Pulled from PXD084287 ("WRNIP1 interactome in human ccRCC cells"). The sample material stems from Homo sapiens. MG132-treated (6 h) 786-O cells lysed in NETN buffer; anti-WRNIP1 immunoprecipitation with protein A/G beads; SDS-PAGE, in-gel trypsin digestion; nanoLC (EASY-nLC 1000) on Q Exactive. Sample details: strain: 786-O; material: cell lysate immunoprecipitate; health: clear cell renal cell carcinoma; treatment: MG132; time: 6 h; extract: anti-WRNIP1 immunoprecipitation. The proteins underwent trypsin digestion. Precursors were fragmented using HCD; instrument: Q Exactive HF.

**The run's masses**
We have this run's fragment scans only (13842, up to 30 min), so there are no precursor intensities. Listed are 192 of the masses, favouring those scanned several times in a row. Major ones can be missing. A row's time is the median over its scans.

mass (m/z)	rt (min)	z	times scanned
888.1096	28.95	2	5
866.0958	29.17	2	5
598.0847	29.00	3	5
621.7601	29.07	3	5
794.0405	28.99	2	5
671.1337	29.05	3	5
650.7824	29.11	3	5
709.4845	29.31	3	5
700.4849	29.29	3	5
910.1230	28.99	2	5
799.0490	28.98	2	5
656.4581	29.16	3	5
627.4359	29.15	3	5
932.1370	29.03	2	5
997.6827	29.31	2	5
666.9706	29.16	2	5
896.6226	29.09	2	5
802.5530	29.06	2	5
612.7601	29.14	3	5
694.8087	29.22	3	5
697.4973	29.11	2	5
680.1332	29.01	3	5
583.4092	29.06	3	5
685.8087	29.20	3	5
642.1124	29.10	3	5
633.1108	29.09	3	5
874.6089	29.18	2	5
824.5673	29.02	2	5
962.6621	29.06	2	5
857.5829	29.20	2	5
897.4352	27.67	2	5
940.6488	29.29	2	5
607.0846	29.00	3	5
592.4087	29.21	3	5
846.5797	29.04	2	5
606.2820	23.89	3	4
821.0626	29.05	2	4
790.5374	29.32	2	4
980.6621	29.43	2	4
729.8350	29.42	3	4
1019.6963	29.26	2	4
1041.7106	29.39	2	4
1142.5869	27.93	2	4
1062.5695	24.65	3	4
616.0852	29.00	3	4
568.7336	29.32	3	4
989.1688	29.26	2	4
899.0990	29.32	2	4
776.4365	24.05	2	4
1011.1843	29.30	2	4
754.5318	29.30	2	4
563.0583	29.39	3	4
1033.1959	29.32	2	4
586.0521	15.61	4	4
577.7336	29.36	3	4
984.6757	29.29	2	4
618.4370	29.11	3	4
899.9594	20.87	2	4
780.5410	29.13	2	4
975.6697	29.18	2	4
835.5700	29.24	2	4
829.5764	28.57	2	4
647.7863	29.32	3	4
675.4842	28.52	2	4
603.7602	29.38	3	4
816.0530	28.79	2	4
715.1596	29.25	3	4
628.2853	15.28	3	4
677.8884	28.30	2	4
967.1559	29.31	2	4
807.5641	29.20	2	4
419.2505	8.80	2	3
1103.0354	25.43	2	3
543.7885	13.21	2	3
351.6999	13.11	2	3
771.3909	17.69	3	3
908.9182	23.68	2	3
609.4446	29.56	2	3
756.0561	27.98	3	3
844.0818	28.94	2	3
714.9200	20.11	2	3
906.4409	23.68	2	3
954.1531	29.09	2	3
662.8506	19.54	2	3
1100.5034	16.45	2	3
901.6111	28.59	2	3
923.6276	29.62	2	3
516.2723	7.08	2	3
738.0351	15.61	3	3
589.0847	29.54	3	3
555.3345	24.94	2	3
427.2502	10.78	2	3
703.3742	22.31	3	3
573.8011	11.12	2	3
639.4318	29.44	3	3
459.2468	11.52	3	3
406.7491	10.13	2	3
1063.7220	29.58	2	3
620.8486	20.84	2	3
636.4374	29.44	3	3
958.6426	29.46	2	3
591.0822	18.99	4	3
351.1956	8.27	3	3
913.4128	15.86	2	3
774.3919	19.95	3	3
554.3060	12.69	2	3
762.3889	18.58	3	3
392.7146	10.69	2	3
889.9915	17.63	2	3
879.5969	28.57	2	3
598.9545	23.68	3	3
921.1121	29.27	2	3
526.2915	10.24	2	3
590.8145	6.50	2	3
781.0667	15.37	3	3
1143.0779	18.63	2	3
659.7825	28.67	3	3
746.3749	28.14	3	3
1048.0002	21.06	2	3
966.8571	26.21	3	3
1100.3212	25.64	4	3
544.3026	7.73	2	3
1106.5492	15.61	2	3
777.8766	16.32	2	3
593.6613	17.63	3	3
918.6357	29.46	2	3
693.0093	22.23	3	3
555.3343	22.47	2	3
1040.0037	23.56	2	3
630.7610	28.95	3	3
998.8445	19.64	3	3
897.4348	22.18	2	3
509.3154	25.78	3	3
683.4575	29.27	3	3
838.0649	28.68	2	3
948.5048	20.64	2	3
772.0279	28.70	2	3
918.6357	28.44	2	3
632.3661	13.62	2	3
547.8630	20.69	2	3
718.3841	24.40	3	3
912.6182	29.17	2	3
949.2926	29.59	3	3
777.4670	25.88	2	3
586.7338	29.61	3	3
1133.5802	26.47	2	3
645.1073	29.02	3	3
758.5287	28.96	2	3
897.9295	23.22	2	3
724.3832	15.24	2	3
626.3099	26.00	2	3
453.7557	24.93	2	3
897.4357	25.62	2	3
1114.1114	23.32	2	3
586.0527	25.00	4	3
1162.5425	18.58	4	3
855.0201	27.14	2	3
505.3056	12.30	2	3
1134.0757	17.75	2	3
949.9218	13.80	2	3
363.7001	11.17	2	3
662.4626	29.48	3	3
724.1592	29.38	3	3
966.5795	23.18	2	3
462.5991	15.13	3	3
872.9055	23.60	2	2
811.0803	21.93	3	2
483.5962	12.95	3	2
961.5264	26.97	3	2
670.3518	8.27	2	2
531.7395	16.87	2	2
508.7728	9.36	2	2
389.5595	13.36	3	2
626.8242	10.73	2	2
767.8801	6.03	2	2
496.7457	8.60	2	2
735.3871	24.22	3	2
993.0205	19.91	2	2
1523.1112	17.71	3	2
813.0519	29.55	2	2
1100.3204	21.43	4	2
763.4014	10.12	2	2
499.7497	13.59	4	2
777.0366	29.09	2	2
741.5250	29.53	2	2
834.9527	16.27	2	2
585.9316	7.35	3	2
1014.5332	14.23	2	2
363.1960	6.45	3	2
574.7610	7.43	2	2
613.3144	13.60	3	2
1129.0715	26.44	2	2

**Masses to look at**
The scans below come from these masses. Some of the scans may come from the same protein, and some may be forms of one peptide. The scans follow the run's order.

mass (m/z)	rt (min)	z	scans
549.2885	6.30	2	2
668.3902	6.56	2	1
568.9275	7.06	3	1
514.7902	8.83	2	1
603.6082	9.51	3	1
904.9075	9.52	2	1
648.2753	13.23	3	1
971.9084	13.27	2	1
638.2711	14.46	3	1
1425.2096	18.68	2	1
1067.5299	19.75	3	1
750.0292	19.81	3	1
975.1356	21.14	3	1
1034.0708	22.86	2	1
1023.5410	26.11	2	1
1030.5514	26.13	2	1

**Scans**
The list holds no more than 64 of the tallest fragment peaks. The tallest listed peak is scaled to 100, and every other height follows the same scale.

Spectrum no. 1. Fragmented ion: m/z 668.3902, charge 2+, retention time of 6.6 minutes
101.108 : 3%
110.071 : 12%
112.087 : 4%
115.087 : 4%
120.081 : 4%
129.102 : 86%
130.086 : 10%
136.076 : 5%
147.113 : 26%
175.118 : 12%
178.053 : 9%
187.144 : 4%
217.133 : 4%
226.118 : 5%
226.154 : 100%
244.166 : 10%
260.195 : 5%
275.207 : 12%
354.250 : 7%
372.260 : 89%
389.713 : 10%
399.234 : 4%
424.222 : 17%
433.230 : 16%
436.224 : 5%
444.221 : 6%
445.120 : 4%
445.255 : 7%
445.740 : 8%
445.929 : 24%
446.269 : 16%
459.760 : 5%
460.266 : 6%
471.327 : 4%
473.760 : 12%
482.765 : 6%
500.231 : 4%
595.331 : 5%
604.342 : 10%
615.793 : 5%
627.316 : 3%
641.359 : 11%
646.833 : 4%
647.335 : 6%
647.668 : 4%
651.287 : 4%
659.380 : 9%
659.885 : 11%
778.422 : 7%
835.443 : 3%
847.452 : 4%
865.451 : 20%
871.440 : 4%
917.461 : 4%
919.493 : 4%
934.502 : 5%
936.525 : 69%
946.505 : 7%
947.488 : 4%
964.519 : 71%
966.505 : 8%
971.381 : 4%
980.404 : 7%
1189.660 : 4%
Leading candidate: RLEIEHSVPKK
Match confidence: 0.99
Could also be: none
What each peak is:
101.108 → immonium K
110.071 → immonium H
112.087 → immonium R-NH3
129.102 → y1-H2O
130.086 → y1-NH3
147.113 → y1
226.154 → internal PK
275.207 → y2
354.250 → y3-H2O
372.260 → y3
389.713 → b6(2+)
399.234 → b3
424.222 → b7-H2O(2+)
433.230 → b7(2+)
460.266 → y8-H2O(2+)
471.327 → y4
473.760 → b8-H2O(2+)
482.765 → b8(2+)
595.331 → b10(2+)
641.359 → b5
659.380 → precursor-H2O(2+)
659.885 → precursor-H2O(2+)+i
778.422 → b6
865.451 → b7
936.525 → a8
946.505 → b8-H2O
947.488 → b8-NH3
964.519 → b8
1189.660 → b10

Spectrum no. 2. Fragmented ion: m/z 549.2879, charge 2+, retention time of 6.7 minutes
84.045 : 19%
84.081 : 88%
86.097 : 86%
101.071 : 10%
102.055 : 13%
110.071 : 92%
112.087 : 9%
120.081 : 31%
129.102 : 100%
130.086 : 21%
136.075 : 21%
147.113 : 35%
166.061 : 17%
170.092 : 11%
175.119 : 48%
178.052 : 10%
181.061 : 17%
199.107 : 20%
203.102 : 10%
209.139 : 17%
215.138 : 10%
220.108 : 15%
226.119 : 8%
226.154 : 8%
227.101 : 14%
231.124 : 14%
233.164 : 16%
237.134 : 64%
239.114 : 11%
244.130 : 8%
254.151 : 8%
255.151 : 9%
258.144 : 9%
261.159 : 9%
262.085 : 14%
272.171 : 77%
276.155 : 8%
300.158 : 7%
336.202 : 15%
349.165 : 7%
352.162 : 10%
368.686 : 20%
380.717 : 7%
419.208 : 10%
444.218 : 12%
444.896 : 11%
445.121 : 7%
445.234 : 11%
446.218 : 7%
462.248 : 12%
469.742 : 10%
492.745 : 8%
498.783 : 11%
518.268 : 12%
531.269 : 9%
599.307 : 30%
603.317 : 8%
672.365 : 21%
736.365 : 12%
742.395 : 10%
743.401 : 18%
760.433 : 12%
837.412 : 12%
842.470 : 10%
Leading candidate: IFTHHLC(pam)R
Match confidence: 0.90
Could also be: none
What each peak is:
86.097 → immonium L/I
110.071 → immonium H
112.087 → immonium R-NH3
120.081 → immonium F
175.119 → y1
233.164 → a2
261.159 → b2
300.158 → y4(2+)
349.165 → y2
368.686 → y5(2+)
419.208 → y6(2+)
462.248 → y3
492.745 → y7(2+)
599.307 → y4
736.365 → y5
837.412 → y6

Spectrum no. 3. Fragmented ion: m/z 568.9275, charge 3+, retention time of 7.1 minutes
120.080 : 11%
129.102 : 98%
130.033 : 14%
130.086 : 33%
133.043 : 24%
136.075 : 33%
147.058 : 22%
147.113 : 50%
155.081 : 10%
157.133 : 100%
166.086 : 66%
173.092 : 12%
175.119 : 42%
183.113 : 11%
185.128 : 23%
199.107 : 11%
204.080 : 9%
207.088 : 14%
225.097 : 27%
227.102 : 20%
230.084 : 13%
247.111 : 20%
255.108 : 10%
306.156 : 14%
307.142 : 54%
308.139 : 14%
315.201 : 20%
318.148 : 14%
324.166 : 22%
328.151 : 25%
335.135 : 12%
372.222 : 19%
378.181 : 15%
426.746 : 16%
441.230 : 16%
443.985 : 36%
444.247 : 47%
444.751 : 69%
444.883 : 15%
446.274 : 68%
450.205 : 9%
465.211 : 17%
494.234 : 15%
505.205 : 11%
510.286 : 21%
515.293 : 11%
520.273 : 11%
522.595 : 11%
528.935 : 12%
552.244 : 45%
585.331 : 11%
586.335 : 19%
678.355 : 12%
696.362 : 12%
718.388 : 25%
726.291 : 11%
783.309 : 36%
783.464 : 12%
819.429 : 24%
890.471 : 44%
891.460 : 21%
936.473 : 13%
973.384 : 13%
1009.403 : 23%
Leading candidate: AISVHSTPEGC(pam)SSAC(cam)K
Match confidence: 0.90
Could also be: none
What each peak is:
129.102 → y1-H2O
130.086 → y1-NH3
133.043 → immonium C(cam)
147.113 → y1
157.133 → a2
185.128 → b2
306.156 → internal SVH-H2O
307.142 → y2
324.166 → internal SVH
328.151 → internal TPE
378.181 → y3
465.211 → y4
505.205 → y9(2+)
552.244 → y5
678.355 → b7-H2O
696.362 → b7
726.291 → y6
783.309 → y7
1009.403 → y9

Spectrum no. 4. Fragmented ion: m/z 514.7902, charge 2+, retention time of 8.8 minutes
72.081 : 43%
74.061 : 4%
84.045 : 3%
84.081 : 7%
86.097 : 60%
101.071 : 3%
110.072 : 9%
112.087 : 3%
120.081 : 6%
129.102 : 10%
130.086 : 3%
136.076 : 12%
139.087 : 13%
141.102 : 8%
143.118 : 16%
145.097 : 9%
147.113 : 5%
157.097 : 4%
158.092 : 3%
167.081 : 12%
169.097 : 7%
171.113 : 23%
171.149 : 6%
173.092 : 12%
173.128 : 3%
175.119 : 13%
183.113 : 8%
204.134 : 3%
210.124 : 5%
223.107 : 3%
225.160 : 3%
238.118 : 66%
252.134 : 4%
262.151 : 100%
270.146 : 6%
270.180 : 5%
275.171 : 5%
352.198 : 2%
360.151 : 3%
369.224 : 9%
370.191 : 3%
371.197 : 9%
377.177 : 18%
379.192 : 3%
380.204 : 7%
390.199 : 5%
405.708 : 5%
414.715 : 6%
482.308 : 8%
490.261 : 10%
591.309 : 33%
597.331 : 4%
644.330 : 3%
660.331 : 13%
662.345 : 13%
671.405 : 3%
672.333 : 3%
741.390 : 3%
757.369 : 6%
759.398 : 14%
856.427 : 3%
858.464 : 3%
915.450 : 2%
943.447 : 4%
Leading candidate: VAVVGNVDAGK
Match confidence: 0.99
Could also be: none
What each peak is:
72.081 → immonium V
84.081 → immonium K-NH3
129.102 → y1-H2O
130.086 → y1-NH3
143.118 → a2
147.113 → y1
171.113 → b2
204.134 → y2
270.180 → b3
275.171 → y3
371.197 → y8-H2O(2+)
380.204 → y8(2+)
390.199 → y4
660.331 → y7
741.390 → y8-H2O
759.398 → y8
858.464 → y9
Probably co-isolated: TAVC(cam)DIPPR, charge 2, m/z 514.76; its peaks: b2 173.092, y1 175.119, y3 369.224, y4 482.308, y5 597.331, y6 757.369

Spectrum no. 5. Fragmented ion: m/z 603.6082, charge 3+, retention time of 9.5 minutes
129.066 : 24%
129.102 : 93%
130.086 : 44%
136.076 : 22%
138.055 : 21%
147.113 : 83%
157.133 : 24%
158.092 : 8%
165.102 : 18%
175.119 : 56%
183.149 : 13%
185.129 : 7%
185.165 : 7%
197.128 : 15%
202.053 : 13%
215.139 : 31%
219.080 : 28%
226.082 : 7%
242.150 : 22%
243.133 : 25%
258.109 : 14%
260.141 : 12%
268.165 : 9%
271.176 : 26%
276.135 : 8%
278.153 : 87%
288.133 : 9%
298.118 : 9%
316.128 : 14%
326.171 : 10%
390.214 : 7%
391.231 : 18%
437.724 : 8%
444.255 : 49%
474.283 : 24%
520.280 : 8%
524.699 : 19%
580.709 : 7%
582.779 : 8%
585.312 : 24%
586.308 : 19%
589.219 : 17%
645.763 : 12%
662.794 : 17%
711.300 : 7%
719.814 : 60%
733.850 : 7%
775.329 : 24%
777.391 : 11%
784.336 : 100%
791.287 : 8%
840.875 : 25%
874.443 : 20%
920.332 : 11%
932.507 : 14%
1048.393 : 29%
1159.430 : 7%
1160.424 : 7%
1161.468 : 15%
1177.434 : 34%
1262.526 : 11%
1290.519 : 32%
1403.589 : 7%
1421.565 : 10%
Leading candidate: GAIENC(cam)C(cam)RAEQEIMK
Match confidence: 0.99
Could also be: none
What each peak is:
129.066 → b2
129.102 → y1-H2O
130.086 → y1-NH3
147.113 → y1
242.150 → b3
260.141 → y2-H2O
278.153 → y2
520.280 → y4
582.779 → y9(2+)
662.794 → y10(2+)
711.300 → y11-NH3(2+)
719.814 → y11(2+)
775.329 → y12-H2O(2+)
784.336 → y12(2+)
840.875 → y13(2+)
1161.468 → b10

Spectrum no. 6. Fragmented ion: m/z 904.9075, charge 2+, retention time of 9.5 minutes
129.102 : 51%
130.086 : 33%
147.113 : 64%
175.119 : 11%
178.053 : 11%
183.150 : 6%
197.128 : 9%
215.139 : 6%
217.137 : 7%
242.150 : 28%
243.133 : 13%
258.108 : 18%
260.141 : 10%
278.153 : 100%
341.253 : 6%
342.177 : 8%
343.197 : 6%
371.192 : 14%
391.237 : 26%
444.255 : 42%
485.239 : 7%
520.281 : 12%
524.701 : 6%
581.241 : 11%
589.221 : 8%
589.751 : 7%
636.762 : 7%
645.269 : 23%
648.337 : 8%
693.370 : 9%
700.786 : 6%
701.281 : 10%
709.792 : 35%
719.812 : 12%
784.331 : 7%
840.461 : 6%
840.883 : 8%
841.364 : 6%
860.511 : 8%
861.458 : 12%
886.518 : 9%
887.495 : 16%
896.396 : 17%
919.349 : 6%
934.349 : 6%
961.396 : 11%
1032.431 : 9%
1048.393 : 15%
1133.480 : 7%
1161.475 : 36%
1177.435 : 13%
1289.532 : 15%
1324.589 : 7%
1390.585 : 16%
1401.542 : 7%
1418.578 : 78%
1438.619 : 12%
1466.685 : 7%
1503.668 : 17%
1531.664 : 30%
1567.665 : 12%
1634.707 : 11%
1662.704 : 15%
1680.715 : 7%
Same neutral mass as scan 5, in a different charge state and at about the same time. Shared peaks include scan 5's b3, b10, y1, y2, y4, y11(2+), y12(2+) and y13(2+).
Leading candidate: GAIENC(cam)C(cam)RAEQEIMK
Match confidence: 0.99
Could also be: none
What each peak is:
129.102 → y1-H2O
130.086 → y1-NH3
147.113 → y1
215.139 → internal IE-CO
242.150 → b3
243.133 → internal IE
258.108 → internal EQ
260.141 → y2-H2O
278.153 → y2
343.197 → a4
371.192 → b4
391.237 → y3
485.239 → b5
520.281 → y4
581.241 → b10(2+)
636.762 → b11-NH3(2+)
645.269 → b6
648.337 → y5
700.786 → b12-H2O(2+)
701.281 → b12-NH3(2+)
709.792 → b12(2+)
719.812 → y11(2+)
784.331 → y12(2+)
840.883 → y13(2+)
896.396 → precursor-NH3(2+)
961.396 → b8
1032.431 → b9
1133.480 → a10
1161.475 → b10
1289.532 → b11
1324.589 → y10
1390.585 → a12
1401.542 → b12-NH3
1418.578 → b12
1438.619 → y11
1503.668 → a13
1531.664 → b13
1567.665 → y12
1634.707 → a14
1662.704 → b14

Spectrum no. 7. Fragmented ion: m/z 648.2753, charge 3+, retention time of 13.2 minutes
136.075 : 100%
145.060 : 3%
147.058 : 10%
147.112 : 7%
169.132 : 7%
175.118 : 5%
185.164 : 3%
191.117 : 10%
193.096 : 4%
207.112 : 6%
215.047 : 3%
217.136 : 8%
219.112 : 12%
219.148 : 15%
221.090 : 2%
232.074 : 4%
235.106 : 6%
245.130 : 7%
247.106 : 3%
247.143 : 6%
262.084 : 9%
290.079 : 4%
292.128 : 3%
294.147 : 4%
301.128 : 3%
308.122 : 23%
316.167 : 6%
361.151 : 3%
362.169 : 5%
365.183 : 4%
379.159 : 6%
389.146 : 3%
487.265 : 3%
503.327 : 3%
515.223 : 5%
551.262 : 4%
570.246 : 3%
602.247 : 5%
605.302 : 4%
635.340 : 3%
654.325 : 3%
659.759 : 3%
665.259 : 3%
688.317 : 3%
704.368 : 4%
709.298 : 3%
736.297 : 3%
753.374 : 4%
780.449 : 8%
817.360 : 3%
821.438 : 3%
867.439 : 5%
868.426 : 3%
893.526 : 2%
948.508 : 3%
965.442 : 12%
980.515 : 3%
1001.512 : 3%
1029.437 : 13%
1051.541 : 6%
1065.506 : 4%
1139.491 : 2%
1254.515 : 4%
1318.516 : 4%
Leading candidate: SGYAFVDC(pam)PDEHWAM(ox)K
Match confidence: 0.90
Could also be: none
What each peak is:
136.075 → immonium Y
145.060 → b2
147.112 → y1
191.117 → internal AF-CO
193.096 → internal GY-CO
207.112 → internal YA-CO
219.112 → internal AF
219.148 → internal FV-CO
221.090 → internal GY
235.106 → internal YA
247.143 → internal FV
262.084 → internal DC(pam)-CO
290.079 → internal DC(pam)
292.128 → internal GYA
294.147 → y2
308.122 → b3
361.151 → b4-H2O
362.169 → internal FVD
365.183 → y3
379.159 → b4
389.146 → internal VDC(pam)
487.265 → y4-CH4SO
515.223 → y8(2+)
551.262 → y4
570.246 → y9-CH4SO(2+)
602.247 → y9(2+)
659.759 → y10(2+)
665.259 → internal PDEHW
688.317 → y5
709.298 → y11(2+)
736.297 → internal PDEHWA
817.360 → y6
965.442 → y8-CH4SO
1029.437 → y8
1139.491 → y9-CH4SO
1254.515 → y10-CH4SO
1318.516 → y10

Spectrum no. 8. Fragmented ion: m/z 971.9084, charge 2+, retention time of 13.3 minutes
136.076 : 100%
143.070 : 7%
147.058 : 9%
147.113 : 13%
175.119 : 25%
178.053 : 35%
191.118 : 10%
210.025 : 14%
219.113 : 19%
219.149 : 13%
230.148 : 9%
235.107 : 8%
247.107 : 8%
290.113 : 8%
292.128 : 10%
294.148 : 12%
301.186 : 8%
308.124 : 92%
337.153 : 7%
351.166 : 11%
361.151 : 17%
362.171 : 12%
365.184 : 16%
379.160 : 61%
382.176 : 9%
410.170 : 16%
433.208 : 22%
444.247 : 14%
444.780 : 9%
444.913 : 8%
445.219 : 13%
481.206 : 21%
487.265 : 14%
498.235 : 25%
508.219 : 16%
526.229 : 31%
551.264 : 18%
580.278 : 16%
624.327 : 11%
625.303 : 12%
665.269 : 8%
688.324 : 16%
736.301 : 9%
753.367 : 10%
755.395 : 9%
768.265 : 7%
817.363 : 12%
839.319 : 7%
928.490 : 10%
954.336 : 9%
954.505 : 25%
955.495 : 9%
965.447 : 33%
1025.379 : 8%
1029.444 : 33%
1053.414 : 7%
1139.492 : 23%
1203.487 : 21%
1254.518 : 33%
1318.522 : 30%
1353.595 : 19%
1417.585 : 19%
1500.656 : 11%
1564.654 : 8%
The same neutral mass as scan 7, at another charge and at about the same time. Recurring here: scan 7's y1, y2, y3, y4, y5, y6, y8 and y10.
Leading candidate: SGYAFVDC(pam)PDEHWAM(ox)K
Match confidence: 0.90
Could also be: none
What each peak is:
136.076 → immonium Y
147.113 → y1
191.118 → internal AF-CO
219.113 → internal AF
230.148 → y2-CH4SO
235.107 → internal YA
290.113 → b3-H2O
292.128 → internal GYA
294.148 → y2
301.186 → y3-CH4SO
308.124 → b3
351.166 → a4
361.151 → b4-H2O
362.171 → internal FVD
365.184 → y3
379.160 → b4
382.176 → internal YAF
433.208 → internal AFVD
487.265 → y4-CH4SO
498.235 → a5
508.219 → b5-H2O
526.229 → b5
551.264 → y4
624.327 → y5-CH4SO
625.303 → b6
665.269 → internal PDEHW
688.324 → y5
736.301 → internal PDEHWA
753.367 → y6-CH4SO
817.363 → y6
965.447 → y8-CH4SO
1029.444 → y8
1139.492 → y9-CH4SO
1203.487 → y9
1254.518 → y10-CH4SO
1318.522 → y10
1353.595 → y11-CH4SO
1417.585 → y11
1500.656 → y12-CH4SO
1564.654 → y12

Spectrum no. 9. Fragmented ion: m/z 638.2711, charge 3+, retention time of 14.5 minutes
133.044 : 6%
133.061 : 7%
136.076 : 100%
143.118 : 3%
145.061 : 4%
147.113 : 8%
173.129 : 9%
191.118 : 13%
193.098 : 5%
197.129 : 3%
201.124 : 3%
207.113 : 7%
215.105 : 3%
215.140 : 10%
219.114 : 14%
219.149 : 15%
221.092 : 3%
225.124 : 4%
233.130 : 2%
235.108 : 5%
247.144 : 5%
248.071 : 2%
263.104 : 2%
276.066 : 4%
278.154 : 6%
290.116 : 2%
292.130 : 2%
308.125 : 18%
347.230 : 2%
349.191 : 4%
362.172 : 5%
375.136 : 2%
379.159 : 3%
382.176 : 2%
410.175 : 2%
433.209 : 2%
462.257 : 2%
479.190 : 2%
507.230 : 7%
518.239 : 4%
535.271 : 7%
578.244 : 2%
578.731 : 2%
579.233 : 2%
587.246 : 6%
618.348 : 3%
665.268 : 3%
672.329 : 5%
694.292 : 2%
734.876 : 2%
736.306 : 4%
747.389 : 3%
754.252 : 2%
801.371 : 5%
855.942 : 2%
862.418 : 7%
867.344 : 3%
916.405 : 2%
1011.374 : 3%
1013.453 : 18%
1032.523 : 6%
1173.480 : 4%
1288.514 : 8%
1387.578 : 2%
Against scan 8, this peptide measures about 30.01 Da lighter. The peaks in common include scan 8's b3, b4 and y1. Shifted by that mass: that scan's y9 to 1173.480, y10 to 1288.514, y11 to 1387.578.
Leading candidate: SGYAFVDC(cam)PDEHWAMK
Match confidence: 0.99
Could also be: none
What each peak is:
133.044 → immonium C(cam)
136.076 → immonium Y
145.061 → b2
147.113 → y1
191.118 → internal AF-CO
193.098 → internal GY-CO
207.113 → internal YA-CO
215.105 → internal VD
219.114 → internal AF
219.149 → internal FV-CO
221.092 → internal GY
235.108 → internal YA
247.144 → internal FV
248.071 → internal DC(cam)-CO
276.066 → internal DC(cam)
278.154 → y2
290.116 → b3-H2O
292.130 → internal GYA
308.125 → b3
349.191 → y3
362.172 → internal FVD
375.136 → internal VDC(cam)
379.159 → b4
382.176 → internal YAF
433.209 → internal AFVD
479.190 → internal PDEH
507.230 → y8(2+)
518.239 → y4-NH3
535.271 → y4
578.244 → y9-H2O(2+)
578.731 → y9-NH3(2+)
579.233 → y9-NH3(2+)+i
587.246 → y9(2+)
665.268 → internal PDEHW
672.329 → y5
694.292 → y11(2+)
736.306 → internal PDEHWA
801.371 → y6
916.405 → y7
1013.453 → y8
1173.480 → y9
1288.514 → y10
1387.578 → y11

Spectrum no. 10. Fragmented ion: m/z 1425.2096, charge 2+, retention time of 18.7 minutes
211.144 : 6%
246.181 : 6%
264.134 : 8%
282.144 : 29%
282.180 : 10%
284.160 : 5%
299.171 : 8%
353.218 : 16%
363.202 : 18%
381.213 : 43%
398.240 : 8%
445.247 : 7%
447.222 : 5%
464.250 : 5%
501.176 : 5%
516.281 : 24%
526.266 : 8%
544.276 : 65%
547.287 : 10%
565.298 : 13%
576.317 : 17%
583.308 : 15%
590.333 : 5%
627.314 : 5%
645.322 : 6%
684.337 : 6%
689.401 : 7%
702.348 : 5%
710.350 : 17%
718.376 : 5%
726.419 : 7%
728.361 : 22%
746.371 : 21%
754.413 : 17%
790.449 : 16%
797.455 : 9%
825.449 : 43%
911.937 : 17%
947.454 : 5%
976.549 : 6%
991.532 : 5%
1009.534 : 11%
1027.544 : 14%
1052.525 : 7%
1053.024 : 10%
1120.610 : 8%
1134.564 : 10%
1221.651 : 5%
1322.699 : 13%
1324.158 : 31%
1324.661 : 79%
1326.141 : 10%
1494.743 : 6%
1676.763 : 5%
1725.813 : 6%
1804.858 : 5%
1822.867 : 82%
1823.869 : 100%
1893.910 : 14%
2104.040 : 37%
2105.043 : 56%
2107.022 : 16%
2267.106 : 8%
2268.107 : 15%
Leading candidate: no reliable match

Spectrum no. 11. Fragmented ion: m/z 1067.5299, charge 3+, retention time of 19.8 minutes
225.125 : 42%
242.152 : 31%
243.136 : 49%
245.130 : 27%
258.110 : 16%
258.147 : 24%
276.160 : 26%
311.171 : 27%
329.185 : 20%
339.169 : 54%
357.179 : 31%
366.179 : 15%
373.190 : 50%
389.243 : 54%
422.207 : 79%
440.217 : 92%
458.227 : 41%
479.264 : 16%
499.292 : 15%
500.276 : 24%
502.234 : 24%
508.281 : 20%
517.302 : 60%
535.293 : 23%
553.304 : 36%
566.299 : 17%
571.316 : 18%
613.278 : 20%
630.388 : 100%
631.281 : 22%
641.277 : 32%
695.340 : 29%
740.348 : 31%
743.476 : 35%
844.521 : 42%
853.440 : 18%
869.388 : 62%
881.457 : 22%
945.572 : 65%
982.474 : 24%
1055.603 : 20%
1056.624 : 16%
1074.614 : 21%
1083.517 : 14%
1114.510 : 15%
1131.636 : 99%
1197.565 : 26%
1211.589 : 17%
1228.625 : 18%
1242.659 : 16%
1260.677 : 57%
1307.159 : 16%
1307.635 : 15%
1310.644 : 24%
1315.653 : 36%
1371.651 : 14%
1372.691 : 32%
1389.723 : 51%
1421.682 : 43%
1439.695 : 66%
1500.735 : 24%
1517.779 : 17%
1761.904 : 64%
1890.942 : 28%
Leading candidate: ELNTLC(pam)SELHVEPFQEEGETTILQLEK
Match confidence: 0.90
Could also be: none
What each peak is:
225.125 → b2-H2O
242.152 → internal LQ
243.136 → b2
245.130 → internal PF
258.110 → internal QE
258.147 → y2-H2O
276.160 → y2
329.185 → a3
339.169 → b3-H2O
357.179 → b3
366.179 → internal HVE
373.190 → internal PFQ
389.243 → y3
440.217 → b4-H2O
458.227 → b4
479.264 → internal ELHV
499.292 → y4-H2O
500.276 → y4-NH3
502.234 → internal EPFQ
517.302 → y4
553.304 → b5-H2O
571.316 → b5
630.388 → y5
631.281 → internal PFQEE
743.476 → y6
844.521 → y7
881.457 → y15(2+)
945.572 → y8
1074.614 → y9
1131.636 → y10
1211.589 → b10
1228.625 → y21(2+)
1242.659 → y11-H2O
1260.677 → y11
1310.644 → b11
1315.653 → y22(2+)
1372.691 → y12-NH3
1389.723 → y12
1421.682 → b12-H2O
1439.695 → b12
1517.779 → y13
1761.904 → y15
1890.942 → y16

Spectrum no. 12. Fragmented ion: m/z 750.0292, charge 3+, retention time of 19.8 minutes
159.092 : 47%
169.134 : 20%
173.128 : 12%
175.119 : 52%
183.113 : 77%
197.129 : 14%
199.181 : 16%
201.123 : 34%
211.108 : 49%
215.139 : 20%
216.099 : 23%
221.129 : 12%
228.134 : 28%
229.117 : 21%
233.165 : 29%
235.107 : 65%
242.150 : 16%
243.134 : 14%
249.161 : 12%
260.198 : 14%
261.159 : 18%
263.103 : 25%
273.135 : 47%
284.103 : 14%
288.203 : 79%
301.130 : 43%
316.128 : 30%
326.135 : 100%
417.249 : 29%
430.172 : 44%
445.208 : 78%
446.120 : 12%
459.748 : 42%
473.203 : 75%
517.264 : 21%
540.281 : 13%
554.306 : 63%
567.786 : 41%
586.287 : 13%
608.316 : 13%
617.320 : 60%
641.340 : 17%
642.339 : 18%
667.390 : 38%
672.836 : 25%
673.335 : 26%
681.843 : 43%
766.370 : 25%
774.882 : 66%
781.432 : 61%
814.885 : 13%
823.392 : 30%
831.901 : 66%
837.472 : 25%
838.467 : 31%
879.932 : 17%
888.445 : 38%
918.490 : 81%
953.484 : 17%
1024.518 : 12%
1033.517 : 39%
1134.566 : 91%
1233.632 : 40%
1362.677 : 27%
Leading candidate: (pyro)-QVDFLNWEVTDHNLHELR
Match confidence: 0.99
Could also be: none
What each peak is:
159.092 → immonium W
173.128 → internal VT-CO
175.119 → y1
183.113 → a2
201.123 → internal VT
211.108 → b2
215.139 → internal EL-CO
228.134 → internal LN
229.117 → internal EV
233.165 → internal FL-CO
235.107 → internal DF-CO
243.134 → internal EL
261.159 → internal FL
263.103 → internal DF
273.135 → internal NW-CO
288.203 → y2
301.130 → internal NW
316.128 → internal WE
326.135 → b3
417.249 → y3
430.172 → internal NWE
445.208 → a4
459.748 → y7(2+)
473.203 → b4
517.264 → y8(2+)
554.306 → y4
567.786 → y9(2+)
586.287 → b5
608.316 → y10-H2O(2+)
617.320 → y10(2+)
667.390 → y5
672.836 → y11-H2O(2+)
673.335 → y11-NH3(2+)
681.843 → y11(2+)
766.370 → y12-NH3(2+)
774.882 → y12(2+)
781.432 → y6
823.392 → y13-NH3(2+)
831.901 → y13(2+)
879.932 → y14-NH3(2+)
888.445 → y14(2+)
918.490 → y7
1033.517 → y8
1134.566 → y9
1233.632 → y10
1362.677 → y11

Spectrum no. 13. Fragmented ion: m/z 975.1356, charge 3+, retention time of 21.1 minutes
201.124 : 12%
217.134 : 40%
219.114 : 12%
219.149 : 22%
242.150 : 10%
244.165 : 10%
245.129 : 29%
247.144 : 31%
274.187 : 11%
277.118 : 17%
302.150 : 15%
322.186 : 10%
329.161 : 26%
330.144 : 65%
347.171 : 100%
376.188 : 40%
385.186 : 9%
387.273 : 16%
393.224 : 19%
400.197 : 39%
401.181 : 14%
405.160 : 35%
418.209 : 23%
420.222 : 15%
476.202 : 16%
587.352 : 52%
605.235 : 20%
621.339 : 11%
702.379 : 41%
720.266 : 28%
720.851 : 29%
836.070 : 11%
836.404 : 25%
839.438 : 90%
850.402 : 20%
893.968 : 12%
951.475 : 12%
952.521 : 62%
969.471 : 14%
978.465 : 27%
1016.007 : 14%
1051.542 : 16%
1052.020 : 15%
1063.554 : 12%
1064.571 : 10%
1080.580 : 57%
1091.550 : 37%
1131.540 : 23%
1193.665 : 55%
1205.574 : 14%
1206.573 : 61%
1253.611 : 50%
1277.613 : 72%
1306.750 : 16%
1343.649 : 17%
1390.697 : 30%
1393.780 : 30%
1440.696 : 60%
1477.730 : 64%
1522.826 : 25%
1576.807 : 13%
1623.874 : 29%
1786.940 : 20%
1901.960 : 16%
Leading candidate: QAFAPFC(cam)AEDYTESLLQLHDAEIVR
Match confidence: 0.99
Could also be: none
What each peak is:
201.124 → internal SL
217.134 → internal PF-CO
219.114 → internal AF
242.150 → internal LQ
245.129 → internal PF
274.187 → y2
329.161 → b3-H2O
330.144 → b3-NH3
347.171 → b3
387.273 → y3
400.197 → b4-H2O
401.181 → b4-NH3
405.160 → internal PFC(cam)
418.209 → b4
420.222 → y7(2+)
587.352 → y5
605.235 → internal PFC(cam)AE
702.379 → y6
720.266 → internal PFC(cam)AED
839.438 → y7
893.968 → y15(2+)
952.521 → y8
1016.007 → y17(2+)
1063.554 → y9-NH3
1080.580 → y9
1131.540 → y19(2+)
1193.665 → y10
1253.611 → y21(2+)
1306.750 → y11
1393.780 → y12
1522.826 → y13
1623.874 → y14
1786.940 → y15
1901.960 → y16

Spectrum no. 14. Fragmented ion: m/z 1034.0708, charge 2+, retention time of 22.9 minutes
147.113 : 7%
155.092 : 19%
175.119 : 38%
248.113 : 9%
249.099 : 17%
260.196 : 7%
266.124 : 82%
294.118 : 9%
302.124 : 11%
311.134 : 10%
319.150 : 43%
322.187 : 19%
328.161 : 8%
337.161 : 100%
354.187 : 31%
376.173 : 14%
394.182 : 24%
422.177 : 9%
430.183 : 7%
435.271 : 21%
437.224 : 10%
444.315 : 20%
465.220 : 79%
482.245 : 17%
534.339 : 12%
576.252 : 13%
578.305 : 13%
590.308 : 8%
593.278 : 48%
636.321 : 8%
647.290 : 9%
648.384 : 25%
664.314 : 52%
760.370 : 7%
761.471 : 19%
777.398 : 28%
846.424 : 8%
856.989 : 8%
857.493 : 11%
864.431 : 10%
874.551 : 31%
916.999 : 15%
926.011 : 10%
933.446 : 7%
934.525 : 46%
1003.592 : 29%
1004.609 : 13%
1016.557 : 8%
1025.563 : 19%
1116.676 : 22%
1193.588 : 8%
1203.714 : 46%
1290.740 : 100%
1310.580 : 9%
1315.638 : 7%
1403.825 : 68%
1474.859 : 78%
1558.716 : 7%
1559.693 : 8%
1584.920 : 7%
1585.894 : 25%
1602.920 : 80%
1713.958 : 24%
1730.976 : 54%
Leading candidate: AQHQQALSSLELLNVLFR
Match confidence: 0.99
Could also be: none
What each peak is:
175.119 → y1
266.124 → internal QH
319.150 → b3-H2O
322.187 → y2
328.161 → internal QQA
337.161 → b3
394.182 → internal QHQ
435.271 → y3
437.224 → a4
465.220 → b4
534.339 → y4
576.252 → b5-NH3
593.278 → b5
636.321 → a6
647.290 → b6-NH3
648.384 → y5
664.314 → b6
760.370 → b7-NH3
761.471 → y6
777.398 → b7
846.424 → b8-H2O
856.989 → y15-H2O(2+)
857.493 → y15-H2O(2+)+i
864.431 → b8
874.551 → y7
926.011 → y16-NH3(2+)
933.446 → b9-H2O
934.525 → y16(2+)
1003.592 → y8
1025.563 → precursor-NH3(2+)
1116.676 → y9
1193.588 → b11
1203.714 → y10
1290.740 → y11
1403.825 → y12
1474.859 → y13
1584.920 → y14-H2O
1585.894 → y14-NH3
1602.920 → y14
1713.958 → y15-NH3
1730.976 → y15

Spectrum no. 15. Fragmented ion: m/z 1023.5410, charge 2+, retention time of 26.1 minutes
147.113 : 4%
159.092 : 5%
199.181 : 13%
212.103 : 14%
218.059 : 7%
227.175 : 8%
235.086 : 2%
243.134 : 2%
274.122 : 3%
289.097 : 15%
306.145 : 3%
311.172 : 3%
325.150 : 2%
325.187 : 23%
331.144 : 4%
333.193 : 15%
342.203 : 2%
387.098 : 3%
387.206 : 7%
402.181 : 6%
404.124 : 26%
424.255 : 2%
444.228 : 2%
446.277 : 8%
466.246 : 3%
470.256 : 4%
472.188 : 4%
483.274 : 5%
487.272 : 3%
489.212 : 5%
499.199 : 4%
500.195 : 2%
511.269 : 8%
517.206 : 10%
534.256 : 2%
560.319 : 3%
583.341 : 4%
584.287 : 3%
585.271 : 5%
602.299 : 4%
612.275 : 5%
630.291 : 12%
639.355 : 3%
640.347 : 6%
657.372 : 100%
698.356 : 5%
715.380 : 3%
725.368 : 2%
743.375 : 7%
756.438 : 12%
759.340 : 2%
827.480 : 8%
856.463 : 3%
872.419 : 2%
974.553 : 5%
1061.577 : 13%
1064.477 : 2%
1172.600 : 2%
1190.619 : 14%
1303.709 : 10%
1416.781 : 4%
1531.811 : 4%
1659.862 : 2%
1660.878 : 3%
Leading candidate: LLC(cam)GADLLESFAVPNLWK
Match confidence: 0.99
Could also be: none
What each peak is:
147.113 → y1
159.092 → immonium W
199.181 → a2
212.103 → internal PN
218.059 → internal C(cam)G
227.175 → b2
243.134 → internal LE
274.122 → internal LC(cam)
289.097 → internal C(cam)GA
306.145 → internal SFA
311.172 → internal VPN
325.187 → internal PNL
331.144 → internal LC(cam)G
333.193 → y2
342.203 → internal DLL
387.206 → b3
402.181 → internal LC(cam)GA
404.124 → internal C(cam)GAD
424.255 → internal VPNL
444.228 → b4
446.277 → y3
511.269 → internal PNLW
560.319 → y4
602.299 → a6
612.275 → b6-H2O
630.291 → b6
640.347 → y5-NH3
657.372 → y5
715.380 → a7
725.368 → b7-H2O
743.375 → b7
756.438 → y6
827.480 → y7
856.463 → b8
974.553 → y8
1061.577 → y9
1172.600 → y10-H2O
1190.619 → y10
1303.709 → y11
1416.781 → y12
1531.811 → y13
1659.862 → y15
1660.878 → y15+i

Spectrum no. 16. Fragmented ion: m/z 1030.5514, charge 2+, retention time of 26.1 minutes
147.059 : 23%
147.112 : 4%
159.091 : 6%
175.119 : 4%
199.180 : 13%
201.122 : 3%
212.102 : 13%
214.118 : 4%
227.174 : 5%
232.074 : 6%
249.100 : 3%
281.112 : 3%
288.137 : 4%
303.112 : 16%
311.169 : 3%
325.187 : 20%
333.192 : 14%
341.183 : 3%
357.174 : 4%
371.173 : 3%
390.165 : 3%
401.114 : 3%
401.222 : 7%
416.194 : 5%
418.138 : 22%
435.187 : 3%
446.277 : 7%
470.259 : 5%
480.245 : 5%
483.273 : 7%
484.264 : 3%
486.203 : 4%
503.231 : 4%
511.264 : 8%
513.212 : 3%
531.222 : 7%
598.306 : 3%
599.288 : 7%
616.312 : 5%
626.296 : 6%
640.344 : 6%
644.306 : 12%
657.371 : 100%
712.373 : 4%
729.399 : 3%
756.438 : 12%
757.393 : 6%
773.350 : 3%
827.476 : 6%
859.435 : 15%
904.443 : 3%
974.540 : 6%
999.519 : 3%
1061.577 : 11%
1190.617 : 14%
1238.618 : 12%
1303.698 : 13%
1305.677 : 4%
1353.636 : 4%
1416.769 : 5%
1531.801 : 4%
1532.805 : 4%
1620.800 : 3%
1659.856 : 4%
Compared with scan 15, this peptide measures about 14.02 Da heavier. Recurring here: that scan's y7, y8, y9, y10, y11, y12, y13 and y15. Shifted by that mass: scan 15's b3 to 401.222, b6 to 644.306, b7 to 757.393.
Leading candidate: LLC(pam)GADLLESFAVPNLWK
Match confidence: 0.90
Could also be: none
What each peak is:
147.112 → y1
159.091 → immonium W
199.180 → a2
212.102 → internal PN
227.174 → b2
232.074 → internal C(pam)G
288.137 → internal LC(pam)
303.112 → internal C(pam)GA
311.169 → internal VPN
325.187 → internal PNL
333.192 → y2
357.174 → internal GADL
401.222 → b3
416.194 → internal LC(pam)GA
418.138 → internal C(pam)GAD
435.187 → internal ESFA
446.277 → y3
511.264 → b5-H2O
616.312 → a6
626.296 → b6-H2O
640.344 → y5-NH3
644.306 → b6
657.371 → y5
729.399 → a7
756.438 → y6
757.393 → b7
827.476 → y7
974.540 → y8
999.519 → b9
1061.577 → y9
1190.617 → y10
1303.698 → y11
1416.769 → y12
1531.801 → y13
1532.805 → y13+i
1659.856 → y15

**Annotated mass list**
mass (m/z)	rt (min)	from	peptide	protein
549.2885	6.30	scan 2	IFTHHLC(pam)R	MYBBP1A
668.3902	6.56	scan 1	RLEIEHSVPKK	IGF2BP1
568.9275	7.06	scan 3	AISVHSTPEGC(pam)SSAC(cam)K	IGF2BP1
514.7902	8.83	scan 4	VAVVGNVDAGK	GTPBP1
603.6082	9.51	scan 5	GAIENC(cam)C(cam)RAEQEIMK	IGF2BP1
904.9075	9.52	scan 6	GAIENC(cam)C(cam)RAEQEIMK	IGF2BP1
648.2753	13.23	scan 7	SGYAFVDC(pam)PDEHWAM(ox)K	IGF2BP1
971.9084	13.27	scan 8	SGYAFVDC(pam)PDEHWAM(ox)K	IGF2BP1
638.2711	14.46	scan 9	SGYAFVDC(cam)PDEHWAMK	IGF2BP1
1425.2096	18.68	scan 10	unassigned	-
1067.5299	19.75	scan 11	ELNTLC(pam)SELHVEPFQEEGETTILQLEK	PRC1
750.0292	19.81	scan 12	(pyro)-QVDFLNWEVTDHNLHELR	IMP3
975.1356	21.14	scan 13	QAFAPFC(cam)AEDYTESLLQLHDAEIVR	PRC1
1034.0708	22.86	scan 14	AQHQQALSSLELLNVLFR	MYBBP1A
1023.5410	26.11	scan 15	LLC(cam)GADLLESFAVPNLWK	NMNAT1
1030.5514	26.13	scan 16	LLC(pam)GADLLESFAVPNLWK	NMNAT1

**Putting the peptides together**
- Scans 1, 3, 5, 6, 7, 8 and 9: 4 peptides of Insulin-like growth factor 2 mRNA-binding protein 1 (IGF2BP1, Q9NZI8). These scans cover residues 37-52, 67-77, 243-258 and 331-345 of its 577 residues.
- Scans 2 and 14: 2 peptides of Myb-binding protein 1A (MYBBP1A, Q9BQG0). These scans cover residues 878-885 and 1077-1094 of its 1328 residues.
- Scans 11 and 13: 2 peptides of Protein regulator of cytokinesis 1 (PRC1, O43663). These scans cover residues 75-101 and 316-340 of its 620 residues.